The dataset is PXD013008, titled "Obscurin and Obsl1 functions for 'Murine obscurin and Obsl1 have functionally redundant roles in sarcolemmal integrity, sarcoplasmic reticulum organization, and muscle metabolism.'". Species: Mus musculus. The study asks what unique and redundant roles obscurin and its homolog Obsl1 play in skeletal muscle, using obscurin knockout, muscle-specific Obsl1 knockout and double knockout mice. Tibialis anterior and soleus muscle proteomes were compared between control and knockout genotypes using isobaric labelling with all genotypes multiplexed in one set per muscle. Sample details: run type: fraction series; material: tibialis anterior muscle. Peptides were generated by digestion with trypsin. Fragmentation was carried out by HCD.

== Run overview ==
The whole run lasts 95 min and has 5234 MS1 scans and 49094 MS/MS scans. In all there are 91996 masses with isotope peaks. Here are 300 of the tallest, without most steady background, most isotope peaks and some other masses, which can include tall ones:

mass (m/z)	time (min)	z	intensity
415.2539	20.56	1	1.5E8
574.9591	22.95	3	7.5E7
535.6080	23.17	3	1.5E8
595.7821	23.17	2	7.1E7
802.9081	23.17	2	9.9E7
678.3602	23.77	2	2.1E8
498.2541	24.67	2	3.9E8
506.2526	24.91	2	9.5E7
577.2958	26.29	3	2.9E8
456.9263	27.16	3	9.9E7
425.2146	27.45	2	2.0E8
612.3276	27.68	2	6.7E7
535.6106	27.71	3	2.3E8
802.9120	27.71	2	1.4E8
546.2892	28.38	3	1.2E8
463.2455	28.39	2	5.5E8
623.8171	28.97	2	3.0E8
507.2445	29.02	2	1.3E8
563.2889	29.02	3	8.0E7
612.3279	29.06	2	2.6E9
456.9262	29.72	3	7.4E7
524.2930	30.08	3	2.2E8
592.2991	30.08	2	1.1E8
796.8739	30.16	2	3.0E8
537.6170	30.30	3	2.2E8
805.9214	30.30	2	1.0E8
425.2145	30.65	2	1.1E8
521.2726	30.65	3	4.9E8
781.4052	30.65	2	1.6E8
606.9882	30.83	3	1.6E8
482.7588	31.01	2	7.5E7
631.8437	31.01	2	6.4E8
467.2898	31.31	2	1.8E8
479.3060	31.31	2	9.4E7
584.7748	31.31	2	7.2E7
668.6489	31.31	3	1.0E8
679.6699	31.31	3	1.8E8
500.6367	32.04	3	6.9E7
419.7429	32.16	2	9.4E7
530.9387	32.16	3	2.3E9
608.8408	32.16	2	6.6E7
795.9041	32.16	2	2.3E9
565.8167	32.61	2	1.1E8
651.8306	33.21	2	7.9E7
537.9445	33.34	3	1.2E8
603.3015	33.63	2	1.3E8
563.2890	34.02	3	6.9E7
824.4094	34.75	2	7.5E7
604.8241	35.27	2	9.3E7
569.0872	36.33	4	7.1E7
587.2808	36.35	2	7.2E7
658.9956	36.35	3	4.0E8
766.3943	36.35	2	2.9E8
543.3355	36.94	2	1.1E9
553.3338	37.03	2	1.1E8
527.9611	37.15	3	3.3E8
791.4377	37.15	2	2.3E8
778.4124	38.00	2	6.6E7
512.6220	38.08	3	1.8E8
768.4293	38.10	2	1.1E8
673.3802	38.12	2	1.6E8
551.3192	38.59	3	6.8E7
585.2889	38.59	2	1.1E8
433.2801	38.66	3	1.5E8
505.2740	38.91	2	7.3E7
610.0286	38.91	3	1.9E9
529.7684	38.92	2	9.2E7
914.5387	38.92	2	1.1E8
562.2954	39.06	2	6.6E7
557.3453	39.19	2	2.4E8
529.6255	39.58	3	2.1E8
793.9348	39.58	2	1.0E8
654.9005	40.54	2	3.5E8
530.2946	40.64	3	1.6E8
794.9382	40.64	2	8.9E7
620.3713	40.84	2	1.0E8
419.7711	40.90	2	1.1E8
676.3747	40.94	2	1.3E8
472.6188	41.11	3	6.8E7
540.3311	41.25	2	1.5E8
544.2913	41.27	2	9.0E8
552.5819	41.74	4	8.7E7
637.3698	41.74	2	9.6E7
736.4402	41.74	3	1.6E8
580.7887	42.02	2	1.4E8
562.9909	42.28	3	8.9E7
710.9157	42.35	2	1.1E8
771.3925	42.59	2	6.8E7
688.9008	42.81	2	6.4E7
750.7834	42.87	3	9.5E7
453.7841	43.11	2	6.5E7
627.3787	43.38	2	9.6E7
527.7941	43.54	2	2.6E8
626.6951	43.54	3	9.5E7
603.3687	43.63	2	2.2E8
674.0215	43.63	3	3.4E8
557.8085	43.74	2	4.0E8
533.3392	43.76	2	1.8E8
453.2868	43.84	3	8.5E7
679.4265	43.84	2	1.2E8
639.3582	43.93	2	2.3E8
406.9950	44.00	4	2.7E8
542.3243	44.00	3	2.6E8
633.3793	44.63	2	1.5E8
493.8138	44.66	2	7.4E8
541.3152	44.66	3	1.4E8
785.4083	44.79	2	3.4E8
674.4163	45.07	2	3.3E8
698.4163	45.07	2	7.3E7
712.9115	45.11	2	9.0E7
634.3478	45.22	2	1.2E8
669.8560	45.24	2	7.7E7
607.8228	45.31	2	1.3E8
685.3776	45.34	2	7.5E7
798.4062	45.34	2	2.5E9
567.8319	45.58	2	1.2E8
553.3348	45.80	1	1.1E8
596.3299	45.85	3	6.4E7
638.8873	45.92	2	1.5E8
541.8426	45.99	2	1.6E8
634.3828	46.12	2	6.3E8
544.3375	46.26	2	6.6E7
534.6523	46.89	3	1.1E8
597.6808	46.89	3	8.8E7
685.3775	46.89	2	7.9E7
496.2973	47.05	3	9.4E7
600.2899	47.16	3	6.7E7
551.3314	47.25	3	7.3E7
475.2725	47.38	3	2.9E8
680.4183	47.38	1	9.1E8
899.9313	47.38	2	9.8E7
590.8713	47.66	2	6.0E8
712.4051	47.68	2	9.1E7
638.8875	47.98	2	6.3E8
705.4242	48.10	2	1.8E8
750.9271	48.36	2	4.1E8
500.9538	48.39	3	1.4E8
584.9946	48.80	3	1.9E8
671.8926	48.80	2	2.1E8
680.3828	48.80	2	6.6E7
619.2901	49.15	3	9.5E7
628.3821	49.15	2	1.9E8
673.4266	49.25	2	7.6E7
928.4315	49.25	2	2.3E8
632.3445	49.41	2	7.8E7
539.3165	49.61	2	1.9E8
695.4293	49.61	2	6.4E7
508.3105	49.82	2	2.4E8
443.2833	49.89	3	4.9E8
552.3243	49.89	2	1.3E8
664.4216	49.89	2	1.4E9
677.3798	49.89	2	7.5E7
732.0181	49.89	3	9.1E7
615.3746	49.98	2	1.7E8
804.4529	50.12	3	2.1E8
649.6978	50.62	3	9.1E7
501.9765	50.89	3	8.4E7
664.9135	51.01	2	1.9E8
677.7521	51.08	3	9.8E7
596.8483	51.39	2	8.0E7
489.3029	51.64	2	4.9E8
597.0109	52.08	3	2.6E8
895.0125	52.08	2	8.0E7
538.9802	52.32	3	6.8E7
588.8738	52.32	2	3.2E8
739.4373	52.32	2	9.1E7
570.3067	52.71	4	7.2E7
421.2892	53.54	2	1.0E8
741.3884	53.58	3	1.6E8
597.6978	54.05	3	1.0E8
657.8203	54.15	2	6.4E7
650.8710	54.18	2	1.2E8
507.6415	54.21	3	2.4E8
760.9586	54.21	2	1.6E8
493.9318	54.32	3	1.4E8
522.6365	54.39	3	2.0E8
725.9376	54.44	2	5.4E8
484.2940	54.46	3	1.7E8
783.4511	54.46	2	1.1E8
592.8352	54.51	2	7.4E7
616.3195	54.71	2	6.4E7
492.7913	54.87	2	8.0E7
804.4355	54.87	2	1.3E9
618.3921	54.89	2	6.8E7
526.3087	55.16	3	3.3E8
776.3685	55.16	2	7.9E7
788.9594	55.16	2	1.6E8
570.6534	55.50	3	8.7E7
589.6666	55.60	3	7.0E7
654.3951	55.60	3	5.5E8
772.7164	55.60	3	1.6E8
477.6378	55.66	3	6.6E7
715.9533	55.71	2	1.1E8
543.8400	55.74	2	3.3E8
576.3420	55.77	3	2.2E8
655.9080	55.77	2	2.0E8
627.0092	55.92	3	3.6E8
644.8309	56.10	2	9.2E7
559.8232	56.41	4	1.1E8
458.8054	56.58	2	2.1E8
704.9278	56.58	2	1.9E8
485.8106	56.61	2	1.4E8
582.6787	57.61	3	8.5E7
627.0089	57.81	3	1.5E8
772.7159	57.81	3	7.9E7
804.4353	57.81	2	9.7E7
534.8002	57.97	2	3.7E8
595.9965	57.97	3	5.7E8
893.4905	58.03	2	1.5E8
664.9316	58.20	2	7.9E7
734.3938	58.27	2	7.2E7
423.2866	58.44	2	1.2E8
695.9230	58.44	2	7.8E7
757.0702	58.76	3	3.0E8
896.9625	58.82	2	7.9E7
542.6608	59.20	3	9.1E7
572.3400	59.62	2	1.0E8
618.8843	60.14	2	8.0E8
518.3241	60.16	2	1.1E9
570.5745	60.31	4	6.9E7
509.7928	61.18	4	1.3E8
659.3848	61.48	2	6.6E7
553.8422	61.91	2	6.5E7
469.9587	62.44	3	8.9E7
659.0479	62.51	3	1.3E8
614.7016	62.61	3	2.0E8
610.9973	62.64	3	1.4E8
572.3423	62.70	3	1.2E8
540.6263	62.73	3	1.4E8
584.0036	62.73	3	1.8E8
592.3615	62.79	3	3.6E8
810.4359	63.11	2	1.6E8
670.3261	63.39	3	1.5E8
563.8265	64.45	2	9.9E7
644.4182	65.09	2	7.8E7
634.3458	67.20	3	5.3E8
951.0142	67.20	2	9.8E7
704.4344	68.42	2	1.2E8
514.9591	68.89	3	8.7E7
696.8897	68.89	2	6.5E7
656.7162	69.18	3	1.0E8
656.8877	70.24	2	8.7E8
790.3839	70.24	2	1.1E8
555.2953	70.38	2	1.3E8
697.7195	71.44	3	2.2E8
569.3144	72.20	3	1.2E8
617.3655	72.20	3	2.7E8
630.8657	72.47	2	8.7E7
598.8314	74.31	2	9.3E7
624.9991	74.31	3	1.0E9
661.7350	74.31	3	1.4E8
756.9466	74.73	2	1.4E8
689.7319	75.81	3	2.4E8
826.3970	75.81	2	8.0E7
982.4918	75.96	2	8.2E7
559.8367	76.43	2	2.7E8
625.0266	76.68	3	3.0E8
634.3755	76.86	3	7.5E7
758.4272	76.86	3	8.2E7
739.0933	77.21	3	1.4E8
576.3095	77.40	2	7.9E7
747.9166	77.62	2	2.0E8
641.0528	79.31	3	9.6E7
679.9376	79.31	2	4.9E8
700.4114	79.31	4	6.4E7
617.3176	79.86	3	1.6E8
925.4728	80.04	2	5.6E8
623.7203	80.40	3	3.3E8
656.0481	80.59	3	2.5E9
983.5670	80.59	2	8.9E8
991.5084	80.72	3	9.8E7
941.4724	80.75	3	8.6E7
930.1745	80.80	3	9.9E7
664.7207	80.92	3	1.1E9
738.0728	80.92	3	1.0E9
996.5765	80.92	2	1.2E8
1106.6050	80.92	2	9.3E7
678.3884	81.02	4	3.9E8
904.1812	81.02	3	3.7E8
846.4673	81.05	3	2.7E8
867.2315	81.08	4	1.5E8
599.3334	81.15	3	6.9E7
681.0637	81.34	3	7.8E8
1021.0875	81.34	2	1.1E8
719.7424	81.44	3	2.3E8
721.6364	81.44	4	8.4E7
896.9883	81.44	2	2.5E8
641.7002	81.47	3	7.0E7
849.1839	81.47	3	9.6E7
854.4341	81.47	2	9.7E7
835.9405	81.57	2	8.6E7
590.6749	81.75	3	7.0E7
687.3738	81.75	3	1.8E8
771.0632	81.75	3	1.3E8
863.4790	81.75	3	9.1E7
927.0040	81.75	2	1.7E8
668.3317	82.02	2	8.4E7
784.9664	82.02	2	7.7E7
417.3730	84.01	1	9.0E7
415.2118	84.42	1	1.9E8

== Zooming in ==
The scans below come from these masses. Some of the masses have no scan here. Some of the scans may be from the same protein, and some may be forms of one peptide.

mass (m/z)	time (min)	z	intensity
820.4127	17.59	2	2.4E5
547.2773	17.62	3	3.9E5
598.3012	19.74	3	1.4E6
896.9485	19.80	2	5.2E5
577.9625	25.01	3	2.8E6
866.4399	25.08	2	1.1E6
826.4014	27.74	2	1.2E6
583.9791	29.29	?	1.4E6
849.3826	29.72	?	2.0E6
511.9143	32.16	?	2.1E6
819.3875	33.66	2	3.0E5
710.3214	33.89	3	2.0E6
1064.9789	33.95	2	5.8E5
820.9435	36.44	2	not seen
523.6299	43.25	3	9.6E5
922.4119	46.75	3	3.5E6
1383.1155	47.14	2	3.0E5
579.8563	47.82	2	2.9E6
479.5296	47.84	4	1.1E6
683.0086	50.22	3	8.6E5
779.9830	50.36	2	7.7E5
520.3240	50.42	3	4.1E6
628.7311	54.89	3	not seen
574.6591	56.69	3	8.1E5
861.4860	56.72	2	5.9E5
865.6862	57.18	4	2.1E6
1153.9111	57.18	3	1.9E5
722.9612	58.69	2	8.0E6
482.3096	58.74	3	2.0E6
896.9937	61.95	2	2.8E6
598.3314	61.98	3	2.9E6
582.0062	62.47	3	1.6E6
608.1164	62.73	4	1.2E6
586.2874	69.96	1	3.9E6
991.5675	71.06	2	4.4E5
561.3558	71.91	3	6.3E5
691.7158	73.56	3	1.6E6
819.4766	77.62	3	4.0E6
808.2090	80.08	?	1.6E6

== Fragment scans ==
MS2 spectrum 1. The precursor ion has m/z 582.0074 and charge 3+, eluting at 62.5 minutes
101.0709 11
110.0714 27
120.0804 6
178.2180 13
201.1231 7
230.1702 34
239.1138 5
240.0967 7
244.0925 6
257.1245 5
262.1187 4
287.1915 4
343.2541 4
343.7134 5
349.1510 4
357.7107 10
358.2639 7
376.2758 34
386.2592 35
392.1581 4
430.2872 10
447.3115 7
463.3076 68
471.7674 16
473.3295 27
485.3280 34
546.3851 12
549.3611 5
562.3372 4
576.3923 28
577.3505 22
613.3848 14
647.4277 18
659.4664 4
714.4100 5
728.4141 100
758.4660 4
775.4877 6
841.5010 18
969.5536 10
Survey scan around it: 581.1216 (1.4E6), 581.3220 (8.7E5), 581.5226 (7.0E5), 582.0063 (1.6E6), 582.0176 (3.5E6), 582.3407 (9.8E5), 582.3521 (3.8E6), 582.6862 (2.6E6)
Candidate sequences:
- (+229.16)-LSFHLDVTEPK(+229.16) 99%
Source protein: Obscurin (Obscn, A2AAJ9)
Assignments: 110.07 [imm(H)], 120.08 [imm(F)], 230.17 [cleaved tag], 343.25 [b1], 357.71 [b4(2+)], 358.26 [y1-H2O], 376.28 [y1], 430.29 [b2], 471.77 [b6(2+)], 473.33 [y2], 549.36 [a3], 577.35 [b3], 714.41 [b4]
Likely co-fragmented peptide: (+229.16)-GVVQDLQQAISK(+229.16) [z=3] - 386.26 [b2], 463.31 [y2], 485.33 [b3], 576.39 [y3], 613.38 [b4], 647.43 [y4], 728.41 [b5], 775.49 [y5], 841.50 [b6], 969.55 [b7]

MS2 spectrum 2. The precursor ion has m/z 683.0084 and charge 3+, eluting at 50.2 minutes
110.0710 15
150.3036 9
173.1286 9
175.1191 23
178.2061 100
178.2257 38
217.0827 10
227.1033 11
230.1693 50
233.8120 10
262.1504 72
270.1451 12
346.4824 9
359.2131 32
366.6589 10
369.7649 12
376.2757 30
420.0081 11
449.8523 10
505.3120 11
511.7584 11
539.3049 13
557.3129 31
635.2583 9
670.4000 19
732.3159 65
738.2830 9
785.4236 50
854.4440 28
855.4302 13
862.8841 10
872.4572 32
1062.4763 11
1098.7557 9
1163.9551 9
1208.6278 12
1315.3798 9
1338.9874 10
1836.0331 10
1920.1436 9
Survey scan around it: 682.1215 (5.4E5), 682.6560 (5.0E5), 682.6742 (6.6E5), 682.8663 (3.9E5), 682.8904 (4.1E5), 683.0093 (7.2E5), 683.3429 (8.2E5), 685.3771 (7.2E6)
Candidate sequences:
- (+229.16)-EPTLDSISELPEEDSR picked at isotope +1 99%
Source protein: Obscurin (Obscn, A2AAJ9)
Assignments: 175.12 [y1], 217.08 [int SE], 227.10 [int PE], 230.17 [cleaved tag], 262.15 [y2], 359.21 [b1], 366.66 [y6(2+)], 539.30 [b3-H2O], 557.31 [b3], 635.26 [y5], 670.40 [b4], 732.32 [y6], 785.42 [b5], 854.44 [b6-H2O], 872.46 [b6]

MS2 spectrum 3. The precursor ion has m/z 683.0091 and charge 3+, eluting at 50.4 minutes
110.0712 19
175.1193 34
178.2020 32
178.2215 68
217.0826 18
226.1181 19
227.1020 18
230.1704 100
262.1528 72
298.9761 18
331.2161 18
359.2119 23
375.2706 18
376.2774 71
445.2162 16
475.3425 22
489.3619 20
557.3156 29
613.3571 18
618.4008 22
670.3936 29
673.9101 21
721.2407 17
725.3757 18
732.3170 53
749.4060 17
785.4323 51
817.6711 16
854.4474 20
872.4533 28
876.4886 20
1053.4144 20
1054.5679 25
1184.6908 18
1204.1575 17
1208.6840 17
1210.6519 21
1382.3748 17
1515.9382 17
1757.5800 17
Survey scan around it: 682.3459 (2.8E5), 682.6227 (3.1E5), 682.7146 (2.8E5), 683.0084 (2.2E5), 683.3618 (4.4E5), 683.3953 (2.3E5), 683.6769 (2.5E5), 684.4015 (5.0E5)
Candidate sequences:
- (+229.16)-EPTLDSISELPEEDSR picked at isotope +1 99%
Source protein: Obscurin (Obscn, A2AAJ9)
Assignments: 175.12 [y1], 230.17 [cleaved tag], 262.15 [y2], 331.22 [a1], 359.21 [b1], 557.32 [b3], 670.39 [b4], 732.32 [y6], 785.43 [b5], 854.45 [b6-H2O], 872.45 [b6], 1054.57 [b8-H2O]

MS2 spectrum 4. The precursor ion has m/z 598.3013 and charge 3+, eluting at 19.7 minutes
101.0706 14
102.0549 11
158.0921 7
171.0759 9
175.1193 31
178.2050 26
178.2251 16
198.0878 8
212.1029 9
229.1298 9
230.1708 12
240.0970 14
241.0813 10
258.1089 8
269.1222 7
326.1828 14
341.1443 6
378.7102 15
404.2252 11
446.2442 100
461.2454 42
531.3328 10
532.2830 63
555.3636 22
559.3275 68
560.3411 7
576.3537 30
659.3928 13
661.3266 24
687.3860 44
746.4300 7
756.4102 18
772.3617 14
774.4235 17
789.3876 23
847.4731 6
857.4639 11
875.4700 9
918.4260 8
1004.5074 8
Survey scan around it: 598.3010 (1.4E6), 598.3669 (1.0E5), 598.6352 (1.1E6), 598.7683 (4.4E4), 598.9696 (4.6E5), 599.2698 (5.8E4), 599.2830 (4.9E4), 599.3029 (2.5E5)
Candidate sequences:
- (+229.16)-TDLQSTEQEAGGTAR 99%
Source protein: Obscurin (Obscn, A2AAJ9)
Assignments: 101.07 [imm(Q)], 102.05 [imm(E)], 158.09 [y1-NH3], 175.12 [y1], 229.13 [y2-NH3], 230.17 [cleaved tag], 240.10 [int EQ-H2O], 258.11 [int EQ], 404.23 [y4], 446.24 [b2], 461.25 [y5], 531.33 [a3], 532.28 [y6], 559.33 [b3], 659.39 [a4], 661.33 [y7], 687.39 [b4], 756.41 [b5-H2O], 772.36 [y8-NH3], 774.42 [b5], 789.39 [y8], 847.47 [a6], 875.47 [b6], 918.43 [y9], 1004.51 [b7]

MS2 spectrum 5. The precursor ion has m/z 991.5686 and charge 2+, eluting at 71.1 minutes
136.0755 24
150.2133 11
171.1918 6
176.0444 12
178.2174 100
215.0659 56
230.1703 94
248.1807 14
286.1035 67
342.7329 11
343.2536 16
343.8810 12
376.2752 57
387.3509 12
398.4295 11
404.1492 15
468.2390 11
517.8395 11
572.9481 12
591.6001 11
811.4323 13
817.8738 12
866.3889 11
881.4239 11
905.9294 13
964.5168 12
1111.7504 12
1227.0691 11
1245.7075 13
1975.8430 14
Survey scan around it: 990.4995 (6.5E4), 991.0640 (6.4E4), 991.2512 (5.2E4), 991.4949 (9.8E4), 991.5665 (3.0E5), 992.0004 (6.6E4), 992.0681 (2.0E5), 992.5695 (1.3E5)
Candidate sequences: unknown

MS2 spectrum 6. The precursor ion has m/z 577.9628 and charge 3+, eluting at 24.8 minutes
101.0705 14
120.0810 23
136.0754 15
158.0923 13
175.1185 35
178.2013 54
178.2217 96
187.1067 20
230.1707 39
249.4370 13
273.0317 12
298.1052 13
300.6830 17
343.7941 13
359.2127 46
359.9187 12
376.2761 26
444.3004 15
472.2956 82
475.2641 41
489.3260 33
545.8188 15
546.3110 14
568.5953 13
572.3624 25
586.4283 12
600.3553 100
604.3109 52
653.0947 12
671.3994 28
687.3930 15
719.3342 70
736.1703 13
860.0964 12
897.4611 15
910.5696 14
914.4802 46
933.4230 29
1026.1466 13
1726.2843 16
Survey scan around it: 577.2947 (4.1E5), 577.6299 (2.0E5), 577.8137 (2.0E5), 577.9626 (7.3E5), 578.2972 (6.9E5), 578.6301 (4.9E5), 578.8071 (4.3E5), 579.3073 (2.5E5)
Candidate sequences:
- (+229.16)-ELQAQDVDEGATAR 99%
Source protein: Obscurin (Obscn, A2AAJ9)
Assignments: 101.07 [imm(Q)], 158.09 [y1-NH3], 175.12 [y1], 230.17 [cleaved tag], 359.21 [b1], 444.30 [a2], 472.30 [b2], 475.26 [y5], 572.36 [a3], 600.36 [b3], 604.31 [y6], 671.40 [b4], 719.33 [y7], 897.46 [b6-NH3], 914.48 [b6], 933.42 [y9]

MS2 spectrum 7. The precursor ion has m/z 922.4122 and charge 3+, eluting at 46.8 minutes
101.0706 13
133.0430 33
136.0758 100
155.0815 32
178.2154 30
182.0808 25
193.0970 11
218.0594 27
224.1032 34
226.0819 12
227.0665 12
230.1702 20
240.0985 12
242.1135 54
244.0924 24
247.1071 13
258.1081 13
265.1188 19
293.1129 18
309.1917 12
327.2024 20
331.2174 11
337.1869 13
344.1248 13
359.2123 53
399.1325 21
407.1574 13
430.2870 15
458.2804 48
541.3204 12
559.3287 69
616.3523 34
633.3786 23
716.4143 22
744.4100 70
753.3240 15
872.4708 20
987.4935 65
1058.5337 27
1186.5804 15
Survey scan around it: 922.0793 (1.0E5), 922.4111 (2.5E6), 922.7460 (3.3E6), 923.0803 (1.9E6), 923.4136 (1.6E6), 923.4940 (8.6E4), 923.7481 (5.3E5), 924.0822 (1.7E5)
Candidate sequences:
- (+229.16)-EVTGQQDAQEYENYQPGSLC(+57.02)GY 99%
Source protein: Histidine rich calcium binding protein (Hrc, G5E8J6)
Assignments: 101.07 [imm(Q)], 133.04 [imm(C(cam))], 136.08 [imm(Y)], 155.08 [int PG], 182.08 [y1], 218.06 [int C(+57.02)G], 224.10 [int PGS-H2O], 230.17 [cleaved tag], 240.10 [int QE-H2O], 242.11 [int PGS], 244.09 [int QD], 258.11 [int QE], 265.12 [int EY-CO], 293.11 [int EY], 331.22 [a1], 359.21 [b1], 399.13 [y3], 407.16 [int YEN], 430.29 [a2], 458.28 [b2], 541.32 [b3-H2O], 559.33 [b3], 616.35 [b4], 716.41 [a5], 744.41 [b5], 753.32 [y7], 872.47 [b6], 987.49 [b7], 1058.53 [b8], 1186.58 [b9]

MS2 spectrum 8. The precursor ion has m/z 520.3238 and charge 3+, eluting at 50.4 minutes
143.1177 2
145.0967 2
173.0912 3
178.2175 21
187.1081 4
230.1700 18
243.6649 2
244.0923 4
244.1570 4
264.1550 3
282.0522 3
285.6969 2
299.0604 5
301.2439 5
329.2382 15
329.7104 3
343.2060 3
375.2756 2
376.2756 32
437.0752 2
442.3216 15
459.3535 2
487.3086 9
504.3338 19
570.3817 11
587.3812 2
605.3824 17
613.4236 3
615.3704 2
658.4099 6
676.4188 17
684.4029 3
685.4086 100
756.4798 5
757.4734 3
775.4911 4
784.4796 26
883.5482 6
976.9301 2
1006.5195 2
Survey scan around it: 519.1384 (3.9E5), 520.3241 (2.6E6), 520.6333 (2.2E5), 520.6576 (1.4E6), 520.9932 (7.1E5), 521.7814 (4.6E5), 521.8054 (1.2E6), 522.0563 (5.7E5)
Candidate sequences:
- (+229.16)-VLQDVVATQK(+229.16) 99%
Source protein: Obscurin (Obscn, A2AAJ9)
Assignments: 145.10 [int AT-CO], 173.09 [int AT], 230.17 [cleaved tag], 244.09 [int QD], 244.16 [y2-NH3(2+)], 301.24 [a1], 329.24 [b1], 329.71 [y4-H2O(2+)], 376.28 [y1], 442.32 [b2], 487.31 [y2-NH3], 504.33 [y2], 570.38 [b3], 605.38 [y3], 658.41 [y4-H2O], 676.42 [y4], 685.41 [b4], 756.48 [a5], 757.47 [y5-H2O], 775.49 [y5], 784.48 [b5], 883.55 [b6]

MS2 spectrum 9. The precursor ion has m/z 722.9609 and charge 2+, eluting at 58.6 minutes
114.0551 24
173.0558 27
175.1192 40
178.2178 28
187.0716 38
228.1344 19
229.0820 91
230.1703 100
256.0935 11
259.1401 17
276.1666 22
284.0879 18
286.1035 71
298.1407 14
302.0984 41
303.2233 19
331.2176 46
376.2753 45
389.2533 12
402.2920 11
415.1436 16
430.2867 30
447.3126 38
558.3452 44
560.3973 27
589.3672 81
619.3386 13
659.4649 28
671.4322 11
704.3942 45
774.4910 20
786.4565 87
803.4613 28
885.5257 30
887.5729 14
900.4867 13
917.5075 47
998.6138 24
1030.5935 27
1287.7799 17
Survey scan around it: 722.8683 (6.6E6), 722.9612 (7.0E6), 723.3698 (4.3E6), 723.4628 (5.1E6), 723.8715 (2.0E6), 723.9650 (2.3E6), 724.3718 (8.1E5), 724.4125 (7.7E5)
Candidate sequences:
- (+229.16)-TVQLDVLAK(+229.16) 99%
Source protein: Myotilin (Myot, Q9JIF9)
Assignments: 230.17 [cleaved tag], 303.22 [a1], 331.22 [b1], 376.28 [y1], 402.29 [a2], 430.29 [b2], 447.31 [y2], 558.35 [b3], 560.40 [y3], 659.46 [y4], 671.43 [b4], 774.49 [y5], 786.46 [b5], 885.53 [b6], 887.57 [y6], 998.61 [b7]

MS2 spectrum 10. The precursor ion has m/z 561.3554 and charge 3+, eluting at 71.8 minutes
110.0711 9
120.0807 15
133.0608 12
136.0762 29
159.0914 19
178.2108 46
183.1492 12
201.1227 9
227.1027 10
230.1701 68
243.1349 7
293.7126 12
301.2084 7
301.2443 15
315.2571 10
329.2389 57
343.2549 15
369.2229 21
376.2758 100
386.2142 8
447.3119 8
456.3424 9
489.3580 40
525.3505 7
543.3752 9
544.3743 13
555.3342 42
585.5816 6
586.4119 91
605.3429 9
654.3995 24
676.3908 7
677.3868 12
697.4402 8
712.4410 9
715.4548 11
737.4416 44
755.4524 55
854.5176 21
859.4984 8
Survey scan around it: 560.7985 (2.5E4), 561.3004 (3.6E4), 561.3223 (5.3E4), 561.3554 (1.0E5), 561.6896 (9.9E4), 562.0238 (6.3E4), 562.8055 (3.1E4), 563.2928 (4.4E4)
Candidate sequences:
- (+229.16)-VPEVTVLEPLK(+229.16) 99%
Source protein: Obscurin (Obscn, A2AAJ9)
Assignments: 201.12 [int VT], 227.10 [int PE], 230.17 [cleaved tag], 243.13 [int LE], 293.71 [y3(2+)], 301.24 [a1], 329.24 [b1], 376.28 [y1], 489.36 [y2], 555.33 [b3], 586.41 [y3], 654.40 [b4], 697.44 [y4-H2O], 715.45 [y4], 737.44 [b5-H2O], 755.45 [b5], 854.52 [b6]

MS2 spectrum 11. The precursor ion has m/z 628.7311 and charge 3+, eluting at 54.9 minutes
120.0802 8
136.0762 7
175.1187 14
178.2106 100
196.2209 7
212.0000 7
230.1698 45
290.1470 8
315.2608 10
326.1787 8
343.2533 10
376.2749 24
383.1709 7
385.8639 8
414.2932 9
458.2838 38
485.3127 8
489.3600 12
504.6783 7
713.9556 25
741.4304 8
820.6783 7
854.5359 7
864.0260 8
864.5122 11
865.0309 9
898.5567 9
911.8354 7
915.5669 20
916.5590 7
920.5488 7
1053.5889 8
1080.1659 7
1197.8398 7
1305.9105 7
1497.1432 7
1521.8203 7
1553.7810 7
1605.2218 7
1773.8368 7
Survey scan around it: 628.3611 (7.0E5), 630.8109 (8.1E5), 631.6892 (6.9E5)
Candidate sequences:
- (+229.16)-LDPGK(+229.16)PESILK(+229.16) 99%
Source protein: LRP chaperone MESD (Mesd, Q9ERE7)
Assignments: 230.17 [cleaved tag], 315.26 [a1], 343.25 [b1], 376.27 [y1], 458.28 [b2], 485.31 [b5(2+)], 489.36 [y2], 713.96 [y9(2+)], 898.56 [y6-NH3], 915.57 [y6]

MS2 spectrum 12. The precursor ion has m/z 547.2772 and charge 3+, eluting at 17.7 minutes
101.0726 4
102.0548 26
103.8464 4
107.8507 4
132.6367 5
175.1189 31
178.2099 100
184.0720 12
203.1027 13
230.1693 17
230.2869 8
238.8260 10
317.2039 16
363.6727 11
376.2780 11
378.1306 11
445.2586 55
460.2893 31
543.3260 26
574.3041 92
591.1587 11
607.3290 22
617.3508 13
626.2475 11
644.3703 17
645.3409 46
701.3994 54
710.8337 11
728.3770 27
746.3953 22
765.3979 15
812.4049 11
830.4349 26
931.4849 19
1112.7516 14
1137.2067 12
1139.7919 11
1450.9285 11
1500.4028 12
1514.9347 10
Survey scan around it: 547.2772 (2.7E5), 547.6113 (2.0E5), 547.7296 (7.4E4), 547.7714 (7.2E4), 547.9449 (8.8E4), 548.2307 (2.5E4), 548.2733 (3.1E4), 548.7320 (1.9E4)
Candidate sequences:
- (+229.16)-SQEATEGTM(+15.99)ATLR 99%
Source protein: Obscurin (Obscn, A2AAJ9)
Assignments: 101.07 [imm(Q)], 102.05 [imm(E)], 175.12 [y1], 230.17 [cleaved tag], 317.20 [b1], 445.26 [b2], 460.29 [y4], 543.33 [y5-CH4SO], 574.30 [b3], 607.33 [y5], 617.35 [a4], 644.37 [y6-CH4SO], 645.34 [b4], 701.40 [y7-CH4SO], 728.38 [b5-H2O], 746.40 [b5], 765.40 [y7], 830.43 [y8-CH4SO], 931.48 [y9-CH4SO]

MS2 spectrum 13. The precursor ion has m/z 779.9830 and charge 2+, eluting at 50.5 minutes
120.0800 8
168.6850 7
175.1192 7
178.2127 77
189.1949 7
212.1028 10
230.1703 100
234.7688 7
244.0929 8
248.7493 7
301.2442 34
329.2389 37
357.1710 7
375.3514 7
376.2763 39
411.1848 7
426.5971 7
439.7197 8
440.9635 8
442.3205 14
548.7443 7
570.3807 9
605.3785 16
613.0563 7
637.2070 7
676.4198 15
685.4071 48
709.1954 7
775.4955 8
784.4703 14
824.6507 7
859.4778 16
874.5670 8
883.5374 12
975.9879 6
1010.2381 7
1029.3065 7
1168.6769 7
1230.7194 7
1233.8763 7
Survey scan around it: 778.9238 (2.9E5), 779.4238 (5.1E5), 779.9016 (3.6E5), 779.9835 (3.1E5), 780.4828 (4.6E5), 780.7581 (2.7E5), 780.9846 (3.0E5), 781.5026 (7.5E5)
Same neutral mass as scan 8, in a different charge state and at about the same time. Recurring here: that scan's b3, b4, b5, b6, y1, y3, y4 and y5.
Candidate sequences:
- (+229.16)-VLQDVVATQK(+229.16) 99%
Source protein: Obscurin (Obscn, A2AAJ9)
Assignments: 230.17 [cleaved tag], 244.09 [int QD], 301.24 [a1], 329.24 [b1], 376.28 [y1], 442.32 [b2], 570.38 [b3], 605.38 [y3], 676.42 [y4], 685.41 [b4], 775.50 [y5], 784.47 [b5], 874.57 [y6], 883.54 [b6], 1230.72 [y9]

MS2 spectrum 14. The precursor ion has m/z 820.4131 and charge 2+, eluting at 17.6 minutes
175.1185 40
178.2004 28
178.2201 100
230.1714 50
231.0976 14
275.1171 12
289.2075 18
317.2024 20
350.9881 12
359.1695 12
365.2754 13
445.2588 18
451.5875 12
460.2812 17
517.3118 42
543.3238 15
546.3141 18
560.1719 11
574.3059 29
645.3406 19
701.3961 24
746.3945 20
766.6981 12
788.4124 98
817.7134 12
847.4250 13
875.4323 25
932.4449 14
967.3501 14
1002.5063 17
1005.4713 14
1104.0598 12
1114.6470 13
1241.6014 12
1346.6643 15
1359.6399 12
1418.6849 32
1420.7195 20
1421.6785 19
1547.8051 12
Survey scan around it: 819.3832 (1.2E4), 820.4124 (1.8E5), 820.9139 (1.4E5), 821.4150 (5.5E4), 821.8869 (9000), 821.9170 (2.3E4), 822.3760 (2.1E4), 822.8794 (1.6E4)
The same neutral mass as scan 12, in a different charge state and at about the same time. The peaks in common include scan 12's b1, b2, b3, b4, b5, y1 and y4.
Candidate sequences:
- (+229.16)-SQEATEGTM(+15.99)ATLR 99%
Source protein: Obscurin (Obscn, A2AAJ9)
Assignments: 175.12 [y1], 230.17 [cleaved tag], 289.21 [a1], 317.20 [b1], 445.26 [b2], 460.28 [y4], 543.32 [y5-CH4SO], 546.31 [a3], 574.31 [b3], 645.34 [b4], 701.40 [y7-CH4SO], 746.39 [b5], 788.41 [parent-CH4SO(2+)], 875.43 [b6], 932.44 [b7]

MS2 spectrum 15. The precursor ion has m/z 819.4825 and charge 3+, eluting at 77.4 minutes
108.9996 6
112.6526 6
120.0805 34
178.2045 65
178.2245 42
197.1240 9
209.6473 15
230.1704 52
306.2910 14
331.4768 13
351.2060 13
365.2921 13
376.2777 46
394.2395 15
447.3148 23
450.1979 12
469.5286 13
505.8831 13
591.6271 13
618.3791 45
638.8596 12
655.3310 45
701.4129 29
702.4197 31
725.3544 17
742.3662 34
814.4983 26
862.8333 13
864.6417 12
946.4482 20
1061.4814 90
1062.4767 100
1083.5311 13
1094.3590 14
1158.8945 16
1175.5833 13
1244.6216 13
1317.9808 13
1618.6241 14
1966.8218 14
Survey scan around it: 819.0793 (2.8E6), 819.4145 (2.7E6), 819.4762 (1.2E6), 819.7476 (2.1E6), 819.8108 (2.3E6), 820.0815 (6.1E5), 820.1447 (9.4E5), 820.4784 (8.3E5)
Candidate sequences: none found
Part of the spectrum fits: (+229.16)-YFDSFGDLSSASAIM(+15.99)GNAK(+229.16) [z=3] - 376.28 [y1], 447.31 [y2], 618.38 [y4], 655.33 [b3], 742.37 [b4], 946.45 [b6], 1061.48 [b7]

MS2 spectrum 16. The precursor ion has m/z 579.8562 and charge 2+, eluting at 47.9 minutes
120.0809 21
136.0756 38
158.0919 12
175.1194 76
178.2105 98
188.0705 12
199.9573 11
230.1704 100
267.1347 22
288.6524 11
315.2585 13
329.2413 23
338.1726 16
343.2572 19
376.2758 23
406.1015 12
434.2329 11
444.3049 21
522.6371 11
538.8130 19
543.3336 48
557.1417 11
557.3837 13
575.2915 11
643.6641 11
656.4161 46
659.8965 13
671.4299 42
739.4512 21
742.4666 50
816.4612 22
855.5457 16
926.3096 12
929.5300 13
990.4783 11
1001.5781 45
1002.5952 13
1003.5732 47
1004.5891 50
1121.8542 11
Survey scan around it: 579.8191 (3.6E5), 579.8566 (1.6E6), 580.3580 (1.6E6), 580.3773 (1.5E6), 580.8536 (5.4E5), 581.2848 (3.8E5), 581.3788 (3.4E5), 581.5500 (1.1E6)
Candidate sequences:
- (+229.16)-LTINALER 99%
Source protein: Obscurin (Obscn, A2AAJ9)
Assignments: 158.09 [y1-NH3], 175.12 [y1], 230.17 [cleaved tag], 315.26 [a1], 343.26 [b1], 444.30 [b2], 557.38 [b3], 671.43 [b4], 742.47 [b5], 816.46 [y7], 855.55 [b6]

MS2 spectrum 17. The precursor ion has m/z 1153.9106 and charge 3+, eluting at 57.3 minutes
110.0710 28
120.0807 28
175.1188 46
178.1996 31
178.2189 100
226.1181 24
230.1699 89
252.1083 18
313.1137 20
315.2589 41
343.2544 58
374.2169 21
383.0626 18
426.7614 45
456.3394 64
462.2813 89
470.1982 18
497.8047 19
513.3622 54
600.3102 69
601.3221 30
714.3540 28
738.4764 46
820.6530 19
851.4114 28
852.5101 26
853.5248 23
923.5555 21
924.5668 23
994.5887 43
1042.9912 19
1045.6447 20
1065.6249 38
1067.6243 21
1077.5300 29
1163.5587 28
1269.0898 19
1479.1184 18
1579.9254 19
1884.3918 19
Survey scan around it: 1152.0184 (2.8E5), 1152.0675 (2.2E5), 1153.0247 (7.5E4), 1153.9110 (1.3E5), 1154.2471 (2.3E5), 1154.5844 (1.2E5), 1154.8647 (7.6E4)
Candidate sequences:
- (+229.16)-LLGPQNAAAVFQAQNSDVQDSPQHNPEQAR 90%
Source protein: Myotilin (Myot, Q9JIF9)
Assignments: 110.07 [imm(H)], 120.08 [imm(F)], 175.12 [y1], 226.12 [int PQ], 230.17 [cleaved tag], 252.11 [int HN], 315.26 [a1], 343.25 [b1], 374.22 [y3], 456.34 [b2], 513.36 [b3], 600.31 [y5], 714.35 [y6], 738.48 [b5], 851.41 [y7], 852.51 [b6], 923.56 [b7], 924.57 [b7 M+1], 994.59 [b8], 1065.62 [b9], 1163.56 [y10], 1269.09 [y23(2+)]

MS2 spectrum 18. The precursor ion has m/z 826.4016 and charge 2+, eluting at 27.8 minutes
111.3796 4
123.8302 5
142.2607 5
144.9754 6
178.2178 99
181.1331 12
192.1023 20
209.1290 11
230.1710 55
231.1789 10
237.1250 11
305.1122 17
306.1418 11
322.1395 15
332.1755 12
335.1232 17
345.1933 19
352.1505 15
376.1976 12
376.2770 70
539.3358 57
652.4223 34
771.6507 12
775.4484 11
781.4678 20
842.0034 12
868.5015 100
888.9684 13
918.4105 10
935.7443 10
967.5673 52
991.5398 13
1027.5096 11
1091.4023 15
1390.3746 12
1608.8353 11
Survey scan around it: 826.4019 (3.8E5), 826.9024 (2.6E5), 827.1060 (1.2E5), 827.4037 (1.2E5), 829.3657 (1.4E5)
Candidate sequences: not identified

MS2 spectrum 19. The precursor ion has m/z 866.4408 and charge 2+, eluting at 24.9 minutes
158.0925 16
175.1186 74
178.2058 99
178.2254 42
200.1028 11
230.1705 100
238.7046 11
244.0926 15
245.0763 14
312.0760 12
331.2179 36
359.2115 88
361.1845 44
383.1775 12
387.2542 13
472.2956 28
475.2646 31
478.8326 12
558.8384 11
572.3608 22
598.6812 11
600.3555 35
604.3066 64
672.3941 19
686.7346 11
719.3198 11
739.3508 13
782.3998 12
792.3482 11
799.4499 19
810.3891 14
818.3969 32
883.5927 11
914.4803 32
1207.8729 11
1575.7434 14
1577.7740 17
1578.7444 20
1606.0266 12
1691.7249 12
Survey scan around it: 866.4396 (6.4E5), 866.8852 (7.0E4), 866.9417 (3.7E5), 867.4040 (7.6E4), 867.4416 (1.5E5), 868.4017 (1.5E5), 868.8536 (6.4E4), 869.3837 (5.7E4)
Same neutral mass as scan 6, in a different charge state and at about the same time. The peaks in common include scan 6's b1, b2, b3, b6, y1, y5 and y6.
Candidate sequences:
- (+229.16)-ELQAQDVDEGATAR 99%
Source protein: Obscurin (Obscn, A2AAJ9)
Assignments: 158.09 [y1-NH3], 175.12 [y1], 200.10 [int QA], 230.17 [cleaved tag], 244.09 [int QD], 245.08 [int DE], 331.22 [a1], 359.21 [b1], 472.30 [b2], 475.26 [y5], 572.36 [a3], 600.36 [b3], 604.31 [y6], 799.45 [b5], 818.40 [y8], 914.48 [b6]

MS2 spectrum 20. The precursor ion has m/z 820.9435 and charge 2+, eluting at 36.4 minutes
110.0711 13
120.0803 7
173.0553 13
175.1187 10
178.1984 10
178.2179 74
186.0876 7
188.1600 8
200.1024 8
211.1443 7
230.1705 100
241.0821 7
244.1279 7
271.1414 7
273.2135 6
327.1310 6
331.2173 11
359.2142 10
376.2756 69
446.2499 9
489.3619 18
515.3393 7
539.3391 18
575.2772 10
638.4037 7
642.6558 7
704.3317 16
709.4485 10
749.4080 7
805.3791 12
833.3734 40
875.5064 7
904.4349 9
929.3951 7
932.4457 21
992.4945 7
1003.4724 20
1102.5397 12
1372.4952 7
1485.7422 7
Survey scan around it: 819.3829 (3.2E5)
Candidate sequences:
- (+229.16)-ESEEEVAVK(+229.16)Y 99%
Source protein: Histidine rich calcium binding protein (Hrc, G5E8J6)
Assignments: 230.17 [cleaved tag], 331.22 [a1], 359.21 [b1], 446.25 [b2], 539.34 [y2], 575.28 [b3], 638.40 [y3], 704.33 [b4], 709.45 [y4], 805.38 [a5], 833.37 [b5], 932.45 [b6], 1003.47 [b7], 1102.54 [b8]

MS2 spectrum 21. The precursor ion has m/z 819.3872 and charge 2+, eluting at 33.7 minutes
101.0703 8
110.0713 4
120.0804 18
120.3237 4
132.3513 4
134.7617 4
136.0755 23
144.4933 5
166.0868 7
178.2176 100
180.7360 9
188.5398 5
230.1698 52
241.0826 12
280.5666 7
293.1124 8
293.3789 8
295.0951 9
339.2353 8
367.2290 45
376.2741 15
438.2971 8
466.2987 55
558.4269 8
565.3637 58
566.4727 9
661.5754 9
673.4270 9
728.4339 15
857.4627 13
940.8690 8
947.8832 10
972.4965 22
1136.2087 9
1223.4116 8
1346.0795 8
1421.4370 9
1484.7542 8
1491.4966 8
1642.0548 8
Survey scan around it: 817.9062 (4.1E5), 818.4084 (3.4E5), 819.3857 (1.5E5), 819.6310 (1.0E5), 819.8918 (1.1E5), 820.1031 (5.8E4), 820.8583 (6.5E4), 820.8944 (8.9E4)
Candidate sequences:
- (+229.16)-HVVYEDEQENF 99%
Source protein: Obscurin (Obscn, A2AAJ9)
Assignments: 101.07 [imm(Q)], 110.07 [imm(H)], 120.08 [imm(F)], 136.08 [imm(Y)], 166.09 [y1], 230.17 [cleaved tag], 293.11 [int YE], 339.24 [a1], 367.23 [b1], 438.30 [a2], 466.30 [b2], 565.36 [b3], 728.43 [b4], 857.46 [b5], 972.50 [b6]

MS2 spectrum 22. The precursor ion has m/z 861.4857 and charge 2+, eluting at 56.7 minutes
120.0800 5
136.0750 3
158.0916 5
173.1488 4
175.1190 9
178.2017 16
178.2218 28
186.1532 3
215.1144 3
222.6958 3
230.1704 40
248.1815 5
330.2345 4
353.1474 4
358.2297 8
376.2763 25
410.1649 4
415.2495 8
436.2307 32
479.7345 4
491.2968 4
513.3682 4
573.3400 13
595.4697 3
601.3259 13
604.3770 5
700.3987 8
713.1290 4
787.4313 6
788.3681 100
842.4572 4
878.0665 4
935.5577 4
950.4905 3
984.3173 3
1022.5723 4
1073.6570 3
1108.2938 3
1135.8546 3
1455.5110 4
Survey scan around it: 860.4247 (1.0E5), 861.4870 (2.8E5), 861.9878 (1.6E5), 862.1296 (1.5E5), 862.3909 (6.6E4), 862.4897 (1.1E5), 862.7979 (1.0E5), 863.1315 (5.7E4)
Candidate sequences:
- (+229.16)-QGWVSPAYLDK(+229.16) 99%
Source protein: Obscurin (Obscn, A2AAJ9)
Assignments: 136.08 [imm(Y)], 230.17 [cleaved tag], 330.23 [a1], 358.23 [b1], 376.28 [y1], 415.25 [b2], 491.30 [y2], 573.34 [a3], 601.33 [b3], 700.40 [b4], 787.43 [b5], 1022.57 [y7]

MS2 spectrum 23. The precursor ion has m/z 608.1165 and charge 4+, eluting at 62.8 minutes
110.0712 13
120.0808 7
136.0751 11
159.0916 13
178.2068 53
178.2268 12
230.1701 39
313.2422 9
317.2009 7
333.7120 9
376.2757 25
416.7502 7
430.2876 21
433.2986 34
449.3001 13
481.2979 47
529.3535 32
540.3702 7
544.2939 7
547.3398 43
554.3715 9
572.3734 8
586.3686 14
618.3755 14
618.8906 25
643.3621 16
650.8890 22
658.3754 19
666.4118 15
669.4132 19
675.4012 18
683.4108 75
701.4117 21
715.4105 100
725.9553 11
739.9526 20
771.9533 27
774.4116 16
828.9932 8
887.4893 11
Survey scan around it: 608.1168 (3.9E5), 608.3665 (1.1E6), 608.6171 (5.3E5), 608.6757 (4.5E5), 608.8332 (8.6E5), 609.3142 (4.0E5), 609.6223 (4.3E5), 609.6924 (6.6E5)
Candidate sequences:
- (+229.16)-M(+15.99)LNK(+229.16)PIEEIIVQNGK(+229.16) 99%
Source protein: Rab GDP dissociation inhibitor beta (Gdi2, Q61598)
Assignments: 230.17 [cleaved tag], 376.28 [y1], 433.30 [y2], 481.30 [b4(2+)], 547.34 [y3], 586.37 [b6(2+)], 650.89 [b7(2+)], 658.38 [y4-NH3], 675.40 [y4], 715.41 [b8(2+)], 771.95 [b9(2+)]

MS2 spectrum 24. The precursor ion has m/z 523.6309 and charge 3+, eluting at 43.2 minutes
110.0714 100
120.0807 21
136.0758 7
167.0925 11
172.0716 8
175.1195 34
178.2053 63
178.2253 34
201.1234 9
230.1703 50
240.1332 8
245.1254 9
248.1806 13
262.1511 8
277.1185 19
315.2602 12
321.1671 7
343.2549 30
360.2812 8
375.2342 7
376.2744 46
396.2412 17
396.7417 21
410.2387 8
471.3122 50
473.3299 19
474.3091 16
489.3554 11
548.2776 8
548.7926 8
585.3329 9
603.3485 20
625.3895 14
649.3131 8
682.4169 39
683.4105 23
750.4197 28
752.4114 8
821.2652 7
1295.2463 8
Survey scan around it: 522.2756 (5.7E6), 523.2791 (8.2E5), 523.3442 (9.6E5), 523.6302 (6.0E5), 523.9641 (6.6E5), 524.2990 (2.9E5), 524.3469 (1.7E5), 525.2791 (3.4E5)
Candidate sequences:
- (+229.16)-IQPGGHFEVLSR 99%
Source protein: Obscurin (Obscn, A2AAJ9)
Assignments: 110.07 [imm(H)], 120.08 [imm(F)], 175.12 [y1], 201.12 [int LS], 230.17 [cleaved tag], 245.13 [y2-NH3], 262.15 [y2], 277.12 [int FE], 315.26 [a1], 343.25 [b1], 375.23 [y3], 410.24 [b6(2+)], 471.31 [b2], 474.31 [y4], 585.33 [y5-H2O], 603.35 [y5], 625.39 [b4], 682.42 [b5], 750.42 [y6]

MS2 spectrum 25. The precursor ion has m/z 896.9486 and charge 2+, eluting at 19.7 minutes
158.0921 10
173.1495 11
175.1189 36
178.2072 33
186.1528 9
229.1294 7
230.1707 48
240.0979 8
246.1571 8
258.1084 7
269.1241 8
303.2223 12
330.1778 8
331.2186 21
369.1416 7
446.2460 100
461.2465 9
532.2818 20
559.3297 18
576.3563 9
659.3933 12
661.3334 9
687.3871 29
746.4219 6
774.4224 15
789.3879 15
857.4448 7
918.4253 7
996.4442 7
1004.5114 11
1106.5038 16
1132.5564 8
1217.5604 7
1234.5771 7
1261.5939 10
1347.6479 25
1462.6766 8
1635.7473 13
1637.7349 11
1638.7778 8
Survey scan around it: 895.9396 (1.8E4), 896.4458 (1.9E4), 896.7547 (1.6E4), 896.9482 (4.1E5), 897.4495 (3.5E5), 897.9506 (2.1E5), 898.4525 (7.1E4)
The same neutral mass as scan 4, at another charge and at about the same time. Shared peaks include that scan's b5, b7, y1, y5, y6, y7, y8 and y9.
Candidate sequences:
- (+229.16)-TDLQSTEQEAGGTAR 99%
Source protein: Obscurin (Obscn, A2AAJ9)
Assignments: 158.09 [y1-NH3], 175.12 [y1], 229.13 [y2-NH3], 230.17 [cleaved tag], 240.10 [int EQ-H2O], 246.16 [y2], 258.11 [int EQ], 303.22 [a1], 330.18 [y3-NH3], 331.22 [b1], 446.25 [b2], 461.25 [y5], 532.28 [y6], 559.33 [b3], 659.39 [a4], 661.33 [y7], 687.39 [b4], 746.42 [a5], 774.42 [b5], 789.39 [y8], 857.44 [b6-H2O], 918.43 [y9], 1004.51 [b7], 1106.50 [y11], 1132.56 [b8], 1217.56 [y12-NH3], 1234.58 [y12], 1261.59 [b9], 1347.65 [y13], 1462.68 [y14]

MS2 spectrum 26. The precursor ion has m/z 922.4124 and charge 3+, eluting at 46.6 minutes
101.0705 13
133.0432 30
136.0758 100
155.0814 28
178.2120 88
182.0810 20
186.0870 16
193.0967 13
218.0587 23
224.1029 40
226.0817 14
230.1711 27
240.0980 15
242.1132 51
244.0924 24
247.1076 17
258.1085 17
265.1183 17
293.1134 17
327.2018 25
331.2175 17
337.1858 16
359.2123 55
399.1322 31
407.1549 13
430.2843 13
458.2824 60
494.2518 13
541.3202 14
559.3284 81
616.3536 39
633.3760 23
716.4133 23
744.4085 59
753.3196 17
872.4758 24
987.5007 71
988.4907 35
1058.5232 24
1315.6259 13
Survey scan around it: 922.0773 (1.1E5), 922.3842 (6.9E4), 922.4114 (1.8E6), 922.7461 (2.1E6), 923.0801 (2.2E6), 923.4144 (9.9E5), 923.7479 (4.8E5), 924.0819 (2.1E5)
Same precursor as scan 7 and at about the same time. Recurring here: that scan's b4, b5, b6, b7, b8, y1, y3 and y7.
Candidate sequences:
- (+229.16)-EVTGQQDAQEYENYQPGSLC(+57.02)GY 99%
Source protein: Histidine rich calcium binding protein (Hrc, G5E8J6)
Assignments: 101.07 [imm(Q)], 133.04 [imm(C(cam))], 136.08 [imm(Y)], 155.08 [int PG], 182.08 [y1], 186.09 [int GQ], 218.06 [int C(+57.02)G], 224.10 [int PGS-H2O], 230.17 [cleaved tag], 240.10 [int QE-H2O], 242.11 [int PGS], 244.09 [int QD], 258.11 [int QE], 265.12 [int EY-CO], 293.11 [int EY], 331.22 [a1], 359.21 [b1], 399.13 [y3], 407.15 [int YEN], 430.28 [a2], 458.28 [b2], 541.32 [b3-H2O], 559.33 [b3], 616.35 [b4], 716.41 [a5], 744.41 [b5], 753.32 [y7], 872.48 [b6], 987.50 [b7], 1058.52 [b8], 1315.63 [b10]

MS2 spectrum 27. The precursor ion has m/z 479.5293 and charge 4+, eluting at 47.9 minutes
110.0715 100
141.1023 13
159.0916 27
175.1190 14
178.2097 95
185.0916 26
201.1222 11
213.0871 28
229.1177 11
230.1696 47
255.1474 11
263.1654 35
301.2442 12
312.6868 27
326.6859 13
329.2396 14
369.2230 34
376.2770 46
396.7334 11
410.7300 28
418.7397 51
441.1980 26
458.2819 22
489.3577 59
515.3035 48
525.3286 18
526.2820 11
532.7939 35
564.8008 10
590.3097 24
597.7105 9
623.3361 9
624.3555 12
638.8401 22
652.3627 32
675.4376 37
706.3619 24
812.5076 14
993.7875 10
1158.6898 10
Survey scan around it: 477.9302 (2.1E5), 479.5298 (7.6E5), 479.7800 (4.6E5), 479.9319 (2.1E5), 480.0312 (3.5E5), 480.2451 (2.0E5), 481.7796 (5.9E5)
Candidate sequences:
- (+229.16)-VEGHPAPSVHWLK(+229.16) 99%
Source protein: Obscurin (Obscn, A2AAJ9)
Assignments: 110.07 [imm(H)], 159.09 [imm(W)], 185.09 [int PS], 230.17 [cleaved tag], 301.24 [a1], 326.69 [b4(2+)], 329.24 [b1], 376.28 [y1], 410.73 [b6(2+)], 458.28 [b2], 489.36 [y2], 515.30 [b3], 652.36 [b4], 675.44 [y3], 812.51 [y4]

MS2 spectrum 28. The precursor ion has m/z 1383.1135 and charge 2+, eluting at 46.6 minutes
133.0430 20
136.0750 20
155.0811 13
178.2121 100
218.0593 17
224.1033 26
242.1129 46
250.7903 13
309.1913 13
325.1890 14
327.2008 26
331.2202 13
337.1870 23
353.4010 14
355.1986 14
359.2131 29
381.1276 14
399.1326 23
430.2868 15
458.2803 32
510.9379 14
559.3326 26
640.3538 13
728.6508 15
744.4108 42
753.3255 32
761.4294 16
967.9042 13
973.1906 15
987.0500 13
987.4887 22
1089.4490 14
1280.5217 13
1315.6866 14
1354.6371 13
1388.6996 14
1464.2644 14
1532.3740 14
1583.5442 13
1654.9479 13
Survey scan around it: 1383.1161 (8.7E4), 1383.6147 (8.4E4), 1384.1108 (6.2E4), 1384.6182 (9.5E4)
Same neutral mass as scan 7, at another charge and at about the same time. Recurring here: that scan's b1, b2, b3, b5, b7, y3 and y7.
Candidate sequences:
- (+229.16)-EVTGQQDAQEYENYQPGSLC(+57.02)GY 90%
Source protein: Histidine rich calcium binding protein (Hrc, G5E8J6)
Assignments: 133.04 [imm(C(cam))], 136.08 [imm(Y)], 224.10 [int PGS-H2O], 242.11 [int PGS], 331.22 [a1], 355.20 [int PGSL], 359.21 [b1], 399.13 [y3], 430.29 [a2], 458.28 [b2], 559.33 [b3], 744.41 [b5], 753.33 [y7], 987.49 [b7]

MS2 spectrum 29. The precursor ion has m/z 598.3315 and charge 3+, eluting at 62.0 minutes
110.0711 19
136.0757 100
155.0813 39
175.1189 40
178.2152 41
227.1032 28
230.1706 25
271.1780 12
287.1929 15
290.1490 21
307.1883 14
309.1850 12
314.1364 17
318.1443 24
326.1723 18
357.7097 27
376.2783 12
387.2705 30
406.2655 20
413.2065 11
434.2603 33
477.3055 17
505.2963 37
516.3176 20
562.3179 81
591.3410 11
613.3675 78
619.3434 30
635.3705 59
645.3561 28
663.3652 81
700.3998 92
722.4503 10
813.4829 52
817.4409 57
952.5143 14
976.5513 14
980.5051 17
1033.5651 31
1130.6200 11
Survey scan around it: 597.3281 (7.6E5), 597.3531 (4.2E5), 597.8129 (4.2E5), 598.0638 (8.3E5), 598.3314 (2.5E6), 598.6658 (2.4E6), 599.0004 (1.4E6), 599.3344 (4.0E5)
Candidate sequences:
- (+229.16)-GFAGTPGYLSPEVLR 99%
Source protein: Calcium/calmodulin-dependent protein kinase type II subunit gamma (Camk2g, Q923T9) (or a close relative)
Assignments: 136.08 [imm(Y)], 155.08 [int PG], 175.12 [y1], 227.10 [int PE], 230.17 [cleaved tag], 271.18 [y2-NH3], 287.19 [b1], 307.19 [y5(2+)], 314.14 [int SPE], 318.14 [int PGY], 326.17 [int PEV], 387.27 [y3], 406.27 [a2], 413.21 [int SPEV], 434.26 [b2], 477.31 [a3], 505.30 [b3], 516.32 [y4], 562.32 [b4], 613.37 [y5], 635.37 [a5], 645.36 [b5-H2O], 663.37 [b5], 700.40 [y6], 813.48 [y7], 817.44 [b7], 952.51 [a8], 976.55 [y8], 980.51 [b8], 1033.57 [y9], 1130.62 [y10]

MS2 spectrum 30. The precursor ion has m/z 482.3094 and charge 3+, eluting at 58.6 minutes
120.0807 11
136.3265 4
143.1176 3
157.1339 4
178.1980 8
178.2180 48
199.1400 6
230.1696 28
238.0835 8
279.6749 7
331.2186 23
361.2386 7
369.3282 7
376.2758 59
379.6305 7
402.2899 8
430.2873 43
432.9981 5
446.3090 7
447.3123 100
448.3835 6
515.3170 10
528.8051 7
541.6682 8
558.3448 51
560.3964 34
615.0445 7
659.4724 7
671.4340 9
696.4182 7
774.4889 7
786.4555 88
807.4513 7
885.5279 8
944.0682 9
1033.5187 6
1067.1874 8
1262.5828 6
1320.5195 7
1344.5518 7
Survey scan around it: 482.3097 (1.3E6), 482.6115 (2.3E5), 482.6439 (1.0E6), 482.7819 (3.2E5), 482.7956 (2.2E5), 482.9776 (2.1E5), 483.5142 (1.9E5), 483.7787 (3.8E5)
The same neutral mass as scan 9, at another charge and at about the same time. Shared peaks include scan 9's b4, b5, b6, y1, y2, y3, y4 and y5.
Candidate sequences:
- (+229.16)-TVQLDVLAK(+229.16) 99%
Source protein: Myotilin (Myot, Q9JIF9)
Assignments: 230.17 [cleaved tag], 331.22 [b1], 376.28 [y1], 402.29 [a2], 430.29 [b2], 447.31 [y2], 558.34 [b3], 560.40 [y3], 659.47 [y4], 671.43 [b4], 774.49 [y5], 786.46 [b5], 885.53 [b6]

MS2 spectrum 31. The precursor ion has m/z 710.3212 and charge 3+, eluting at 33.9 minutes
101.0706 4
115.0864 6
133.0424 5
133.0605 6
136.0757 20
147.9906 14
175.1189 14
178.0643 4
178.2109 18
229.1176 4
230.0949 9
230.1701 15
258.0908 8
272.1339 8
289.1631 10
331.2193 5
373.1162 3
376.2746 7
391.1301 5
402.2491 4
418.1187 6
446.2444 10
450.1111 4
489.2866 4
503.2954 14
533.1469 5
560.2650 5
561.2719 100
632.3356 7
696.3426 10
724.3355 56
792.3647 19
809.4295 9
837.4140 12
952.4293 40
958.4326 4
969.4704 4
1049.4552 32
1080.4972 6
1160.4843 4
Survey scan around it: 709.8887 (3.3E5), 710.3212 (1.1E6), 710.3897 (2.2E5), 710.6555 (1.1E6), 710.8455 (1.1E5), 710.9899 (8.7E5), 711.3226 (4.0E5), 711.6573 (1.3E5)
Candidate sequences:
- (+229.16)-TDDYLDQPC(+57.02)C(+57.02)ETINR 99%
Source protein: Rab GDP dissociation inhibitor beta (Gdi2, Q61598)
Assignments: 101.07 [imm(Q)], 133.04 [imm(C(cam))], 136.08 [imm(Y)], 175.12 [y1], 229.12 [int LD], 230.09 [int PC(+57.02)-CO], 230.17 [cleaved tag], 258.09 [int PC(+57.02)], 272.13 [y2-NH3], 289.16 [y2], 331.22 [b1], 373.12 [int C(+57.02)ET-H2O], 391.13 [int C(+57.02)ET], 402.25 [y3], 418.12 [int PC(+57.02)C(+57.02)], 446.24 [b2], 450.11 [int C(+57.02)C(+57.02)E], 503.30 [y4], 561.27 [b3], 632.34 [y5], 696.34 [a4], 724.34 [b4], 792.36 [y6], 809.43 [a5], 837.41 [b5], 952.43 [b6], 1049.46 [y8], 1080.50 [b7], 1160.48 [y9-NH3]

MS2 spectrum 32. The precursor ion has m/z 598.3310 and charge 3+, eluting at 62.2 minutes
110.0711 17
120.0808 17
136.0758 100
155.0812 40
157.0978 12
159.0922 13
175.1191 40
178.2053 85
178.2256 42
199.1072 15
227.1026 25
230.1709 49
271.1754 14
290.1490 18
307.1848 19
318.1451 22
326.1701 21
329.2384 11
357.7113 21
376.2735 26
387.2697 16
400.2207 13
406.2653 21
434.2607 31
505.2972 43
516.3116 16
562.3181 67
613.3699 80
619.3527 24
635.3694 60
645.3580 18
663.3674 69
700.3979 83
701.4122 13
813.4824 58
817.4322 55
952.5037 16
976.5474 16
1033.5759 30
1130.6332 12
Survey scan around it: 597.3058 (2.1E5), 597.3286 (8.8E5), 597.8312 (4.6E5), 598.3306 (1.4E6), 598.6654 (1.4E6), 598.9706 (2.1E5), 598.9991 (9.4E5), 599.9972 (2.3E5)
Same precursor as scan 29 and at about the same time. The peaks in common include scan 29's y4, y5, y5(2+), y6, y7, y8, y9 and y10.
Candidate sequences:
- (+229.16)-GFAGTPGYLSPEVLR 99%
Source protein: Calcium/calmodulin-dependent protein kinase type II subunit gamma (Camk2g, Q923T9) (or a close relative)
Assignments: 120.08 [imm(F)], 136.08 [imm(Y)], 155.08 [int PG], 175.12 [y1], 199.11 [int TP], 227.10 [int PE], 230.17 [cleaved tag], 271.18 [y2-NH3], 307.18 [y5(2+)], 318.15 [int PGY], 326.17 [int PEV], 387.27 [y3], 406.27 [a2], 434.26 [b2], 505.30 [b3], 516.31 [y4], 562.32 [b4], 613.37 [y5], 635.37 [a5], 645.36 [b5-H2O], 663.37 [b5], 700.40 [y6], 813.48 [y7], 817.43 [b7], 976.55 [y8], 1033.58 [y9], 1130.63 [y10]

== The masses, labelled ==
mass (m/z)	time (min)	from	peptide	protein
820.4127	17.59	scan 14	(+229.16)-SQEATEGTM(+15.99)ATLR	Obscn
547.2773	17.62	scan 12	(+229.16)-SQEATEGTM(+15.99)ATLR	Obscn
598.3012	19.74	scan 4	(+229.16)-TDLQSTEQEAGGTAR	Obscn
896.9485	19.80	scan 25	(+229.16)-TDLQSTEQEAGGTAR	Obscn
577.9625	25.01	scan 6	(+229.16)-ELQAQDVDEGATAR	Obscn
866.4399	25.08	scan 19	(+229.16)-ELQAQDVDEGATAR	Obscn
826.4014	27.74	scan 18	unknown	-
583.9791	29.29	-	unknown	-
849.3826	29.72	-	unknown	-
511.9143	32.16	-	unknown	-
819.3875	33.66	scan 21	(+229.16)-HVVYEDEQENF	Obscn
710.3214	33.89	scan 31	(+229.16)-TDDYLDQPC(+57.02)C(+57.02)ETINR	Gdi2
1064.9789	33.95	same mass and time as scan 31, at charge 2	(+229.16)-TDDYLDQPC(+57.02)C(+57.02)ETINR	Gdi2
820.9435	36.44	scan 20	(+229.16)-ESEEEVAVK(+229.16)Y	Hrc
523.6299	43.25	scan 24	(+229.16)-IQPGGHFEVLSR	Obscn
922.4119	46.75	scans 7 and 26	(+229.16)-EVTGQQDAQEYENYQPGSLC(+57.02)GY	Hrc
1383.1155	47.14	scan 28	(+229.16)-EVTGQQDAQEYENYQPGSLC(+57.02)GY	Hrc
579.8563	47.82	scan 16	(+229.16)-LTINALER	Obscn
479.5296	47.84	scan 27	(+229.16)-VEGHPAPSVHWLK(+229.16)	Obscn
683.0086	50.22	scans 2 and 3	(+229.16)-EPTLDSISELPEEDSR picked at isotope +1	Obscn
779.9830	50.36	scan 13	(+229.16)-VLQDVVATQK(+229.16)	Obscn
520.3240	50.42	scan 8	(+229.16)-VLQDVVATQK(+229.16)	Obscn
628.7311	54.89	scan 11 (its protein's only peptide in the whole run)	(+229.16)-LDPGK(+229.16)PESILK(+229.16)	Mesd (rests on one peptide)
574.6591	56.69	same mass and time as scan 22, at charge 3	(+229.16)-QGWVSPAYLDK(+229.16)	Obscn
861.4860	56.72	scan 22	(+229.16)-QGWVSPAYLDK(+229.16)	Obscn
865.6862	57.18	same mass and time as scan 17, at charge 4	(+229.16)-LLGPQNAAAVFQAQNSDVQDSPQHNPEQAR	Myot
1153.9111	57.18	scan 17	(+229.16)-LLGPQNAAAVFQAQNSDVQDSPQHNPEQAR	Myot
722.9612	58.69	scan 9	(+229.16)-TVQLDVLAK(+229.16)	Myot
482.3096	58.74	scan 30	(+229.16)-TVQLDVLAK(+229.16)	Myot
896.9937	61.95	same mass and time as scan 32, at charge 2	(+229.16)-GFAGTPGYLSPEVLR	Camk2g (or a close relative)
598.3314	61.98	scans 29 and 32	(+229.16)-GFAGTPGYLSPEVLR	Camk2g (or a close relative)
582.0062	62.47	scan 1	(+229.16)-LSFHLDVTEPK(+229.16)	Obscn
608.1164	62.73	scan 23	(+229.16)-M(+15.99)LNK(+229.16)PIEEIIVQNGK(+229.16)	Gdi2
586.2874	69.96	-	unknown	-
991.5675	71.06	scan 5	unknown	-
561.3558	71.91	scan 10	(+229.16)-VPEVTVLEPLK(+229.16)	Obscn
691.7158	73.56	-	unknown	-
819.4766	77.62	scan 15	unknown	-
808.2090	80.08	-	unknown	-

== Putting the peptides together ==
- Scans 1, 2, 3, 4, 6, 8, 10, 12, 13, 14, 16, 19, 21, 22, 24, 25 and 27: 12 peptides of Obscurin (Obscn, A2AAJ9). These scans cover residues 282-292, 1310-1320, 2604-2613, 3404-3411, 4139-4151, 4929-4942, 5017-5031, 5193-5203, 5611-5622, 5701-5716, 6343-6355 and 6603-6613 of its 8886 residues.
- Scans 7, 20, 26 and 28: 2 peptides of Histidine rich calcium binding protein (Hrc, G5E8J6). These scans cover residues 420-429 and 647-668 of its 738 residues.
- Scans 9, 17 and 30: 2 peptides of Myotilin (Myot, Q9JIF9). These scans cover residues 188-217 and 333-341 of its 496 residues.
- Scans 23 and 31: 2 peptides of Rab GDP dissociation inhibitor beta (Gdi2, Q61598). These scans cover residues 194-208 and 250-264 of its 445 residues.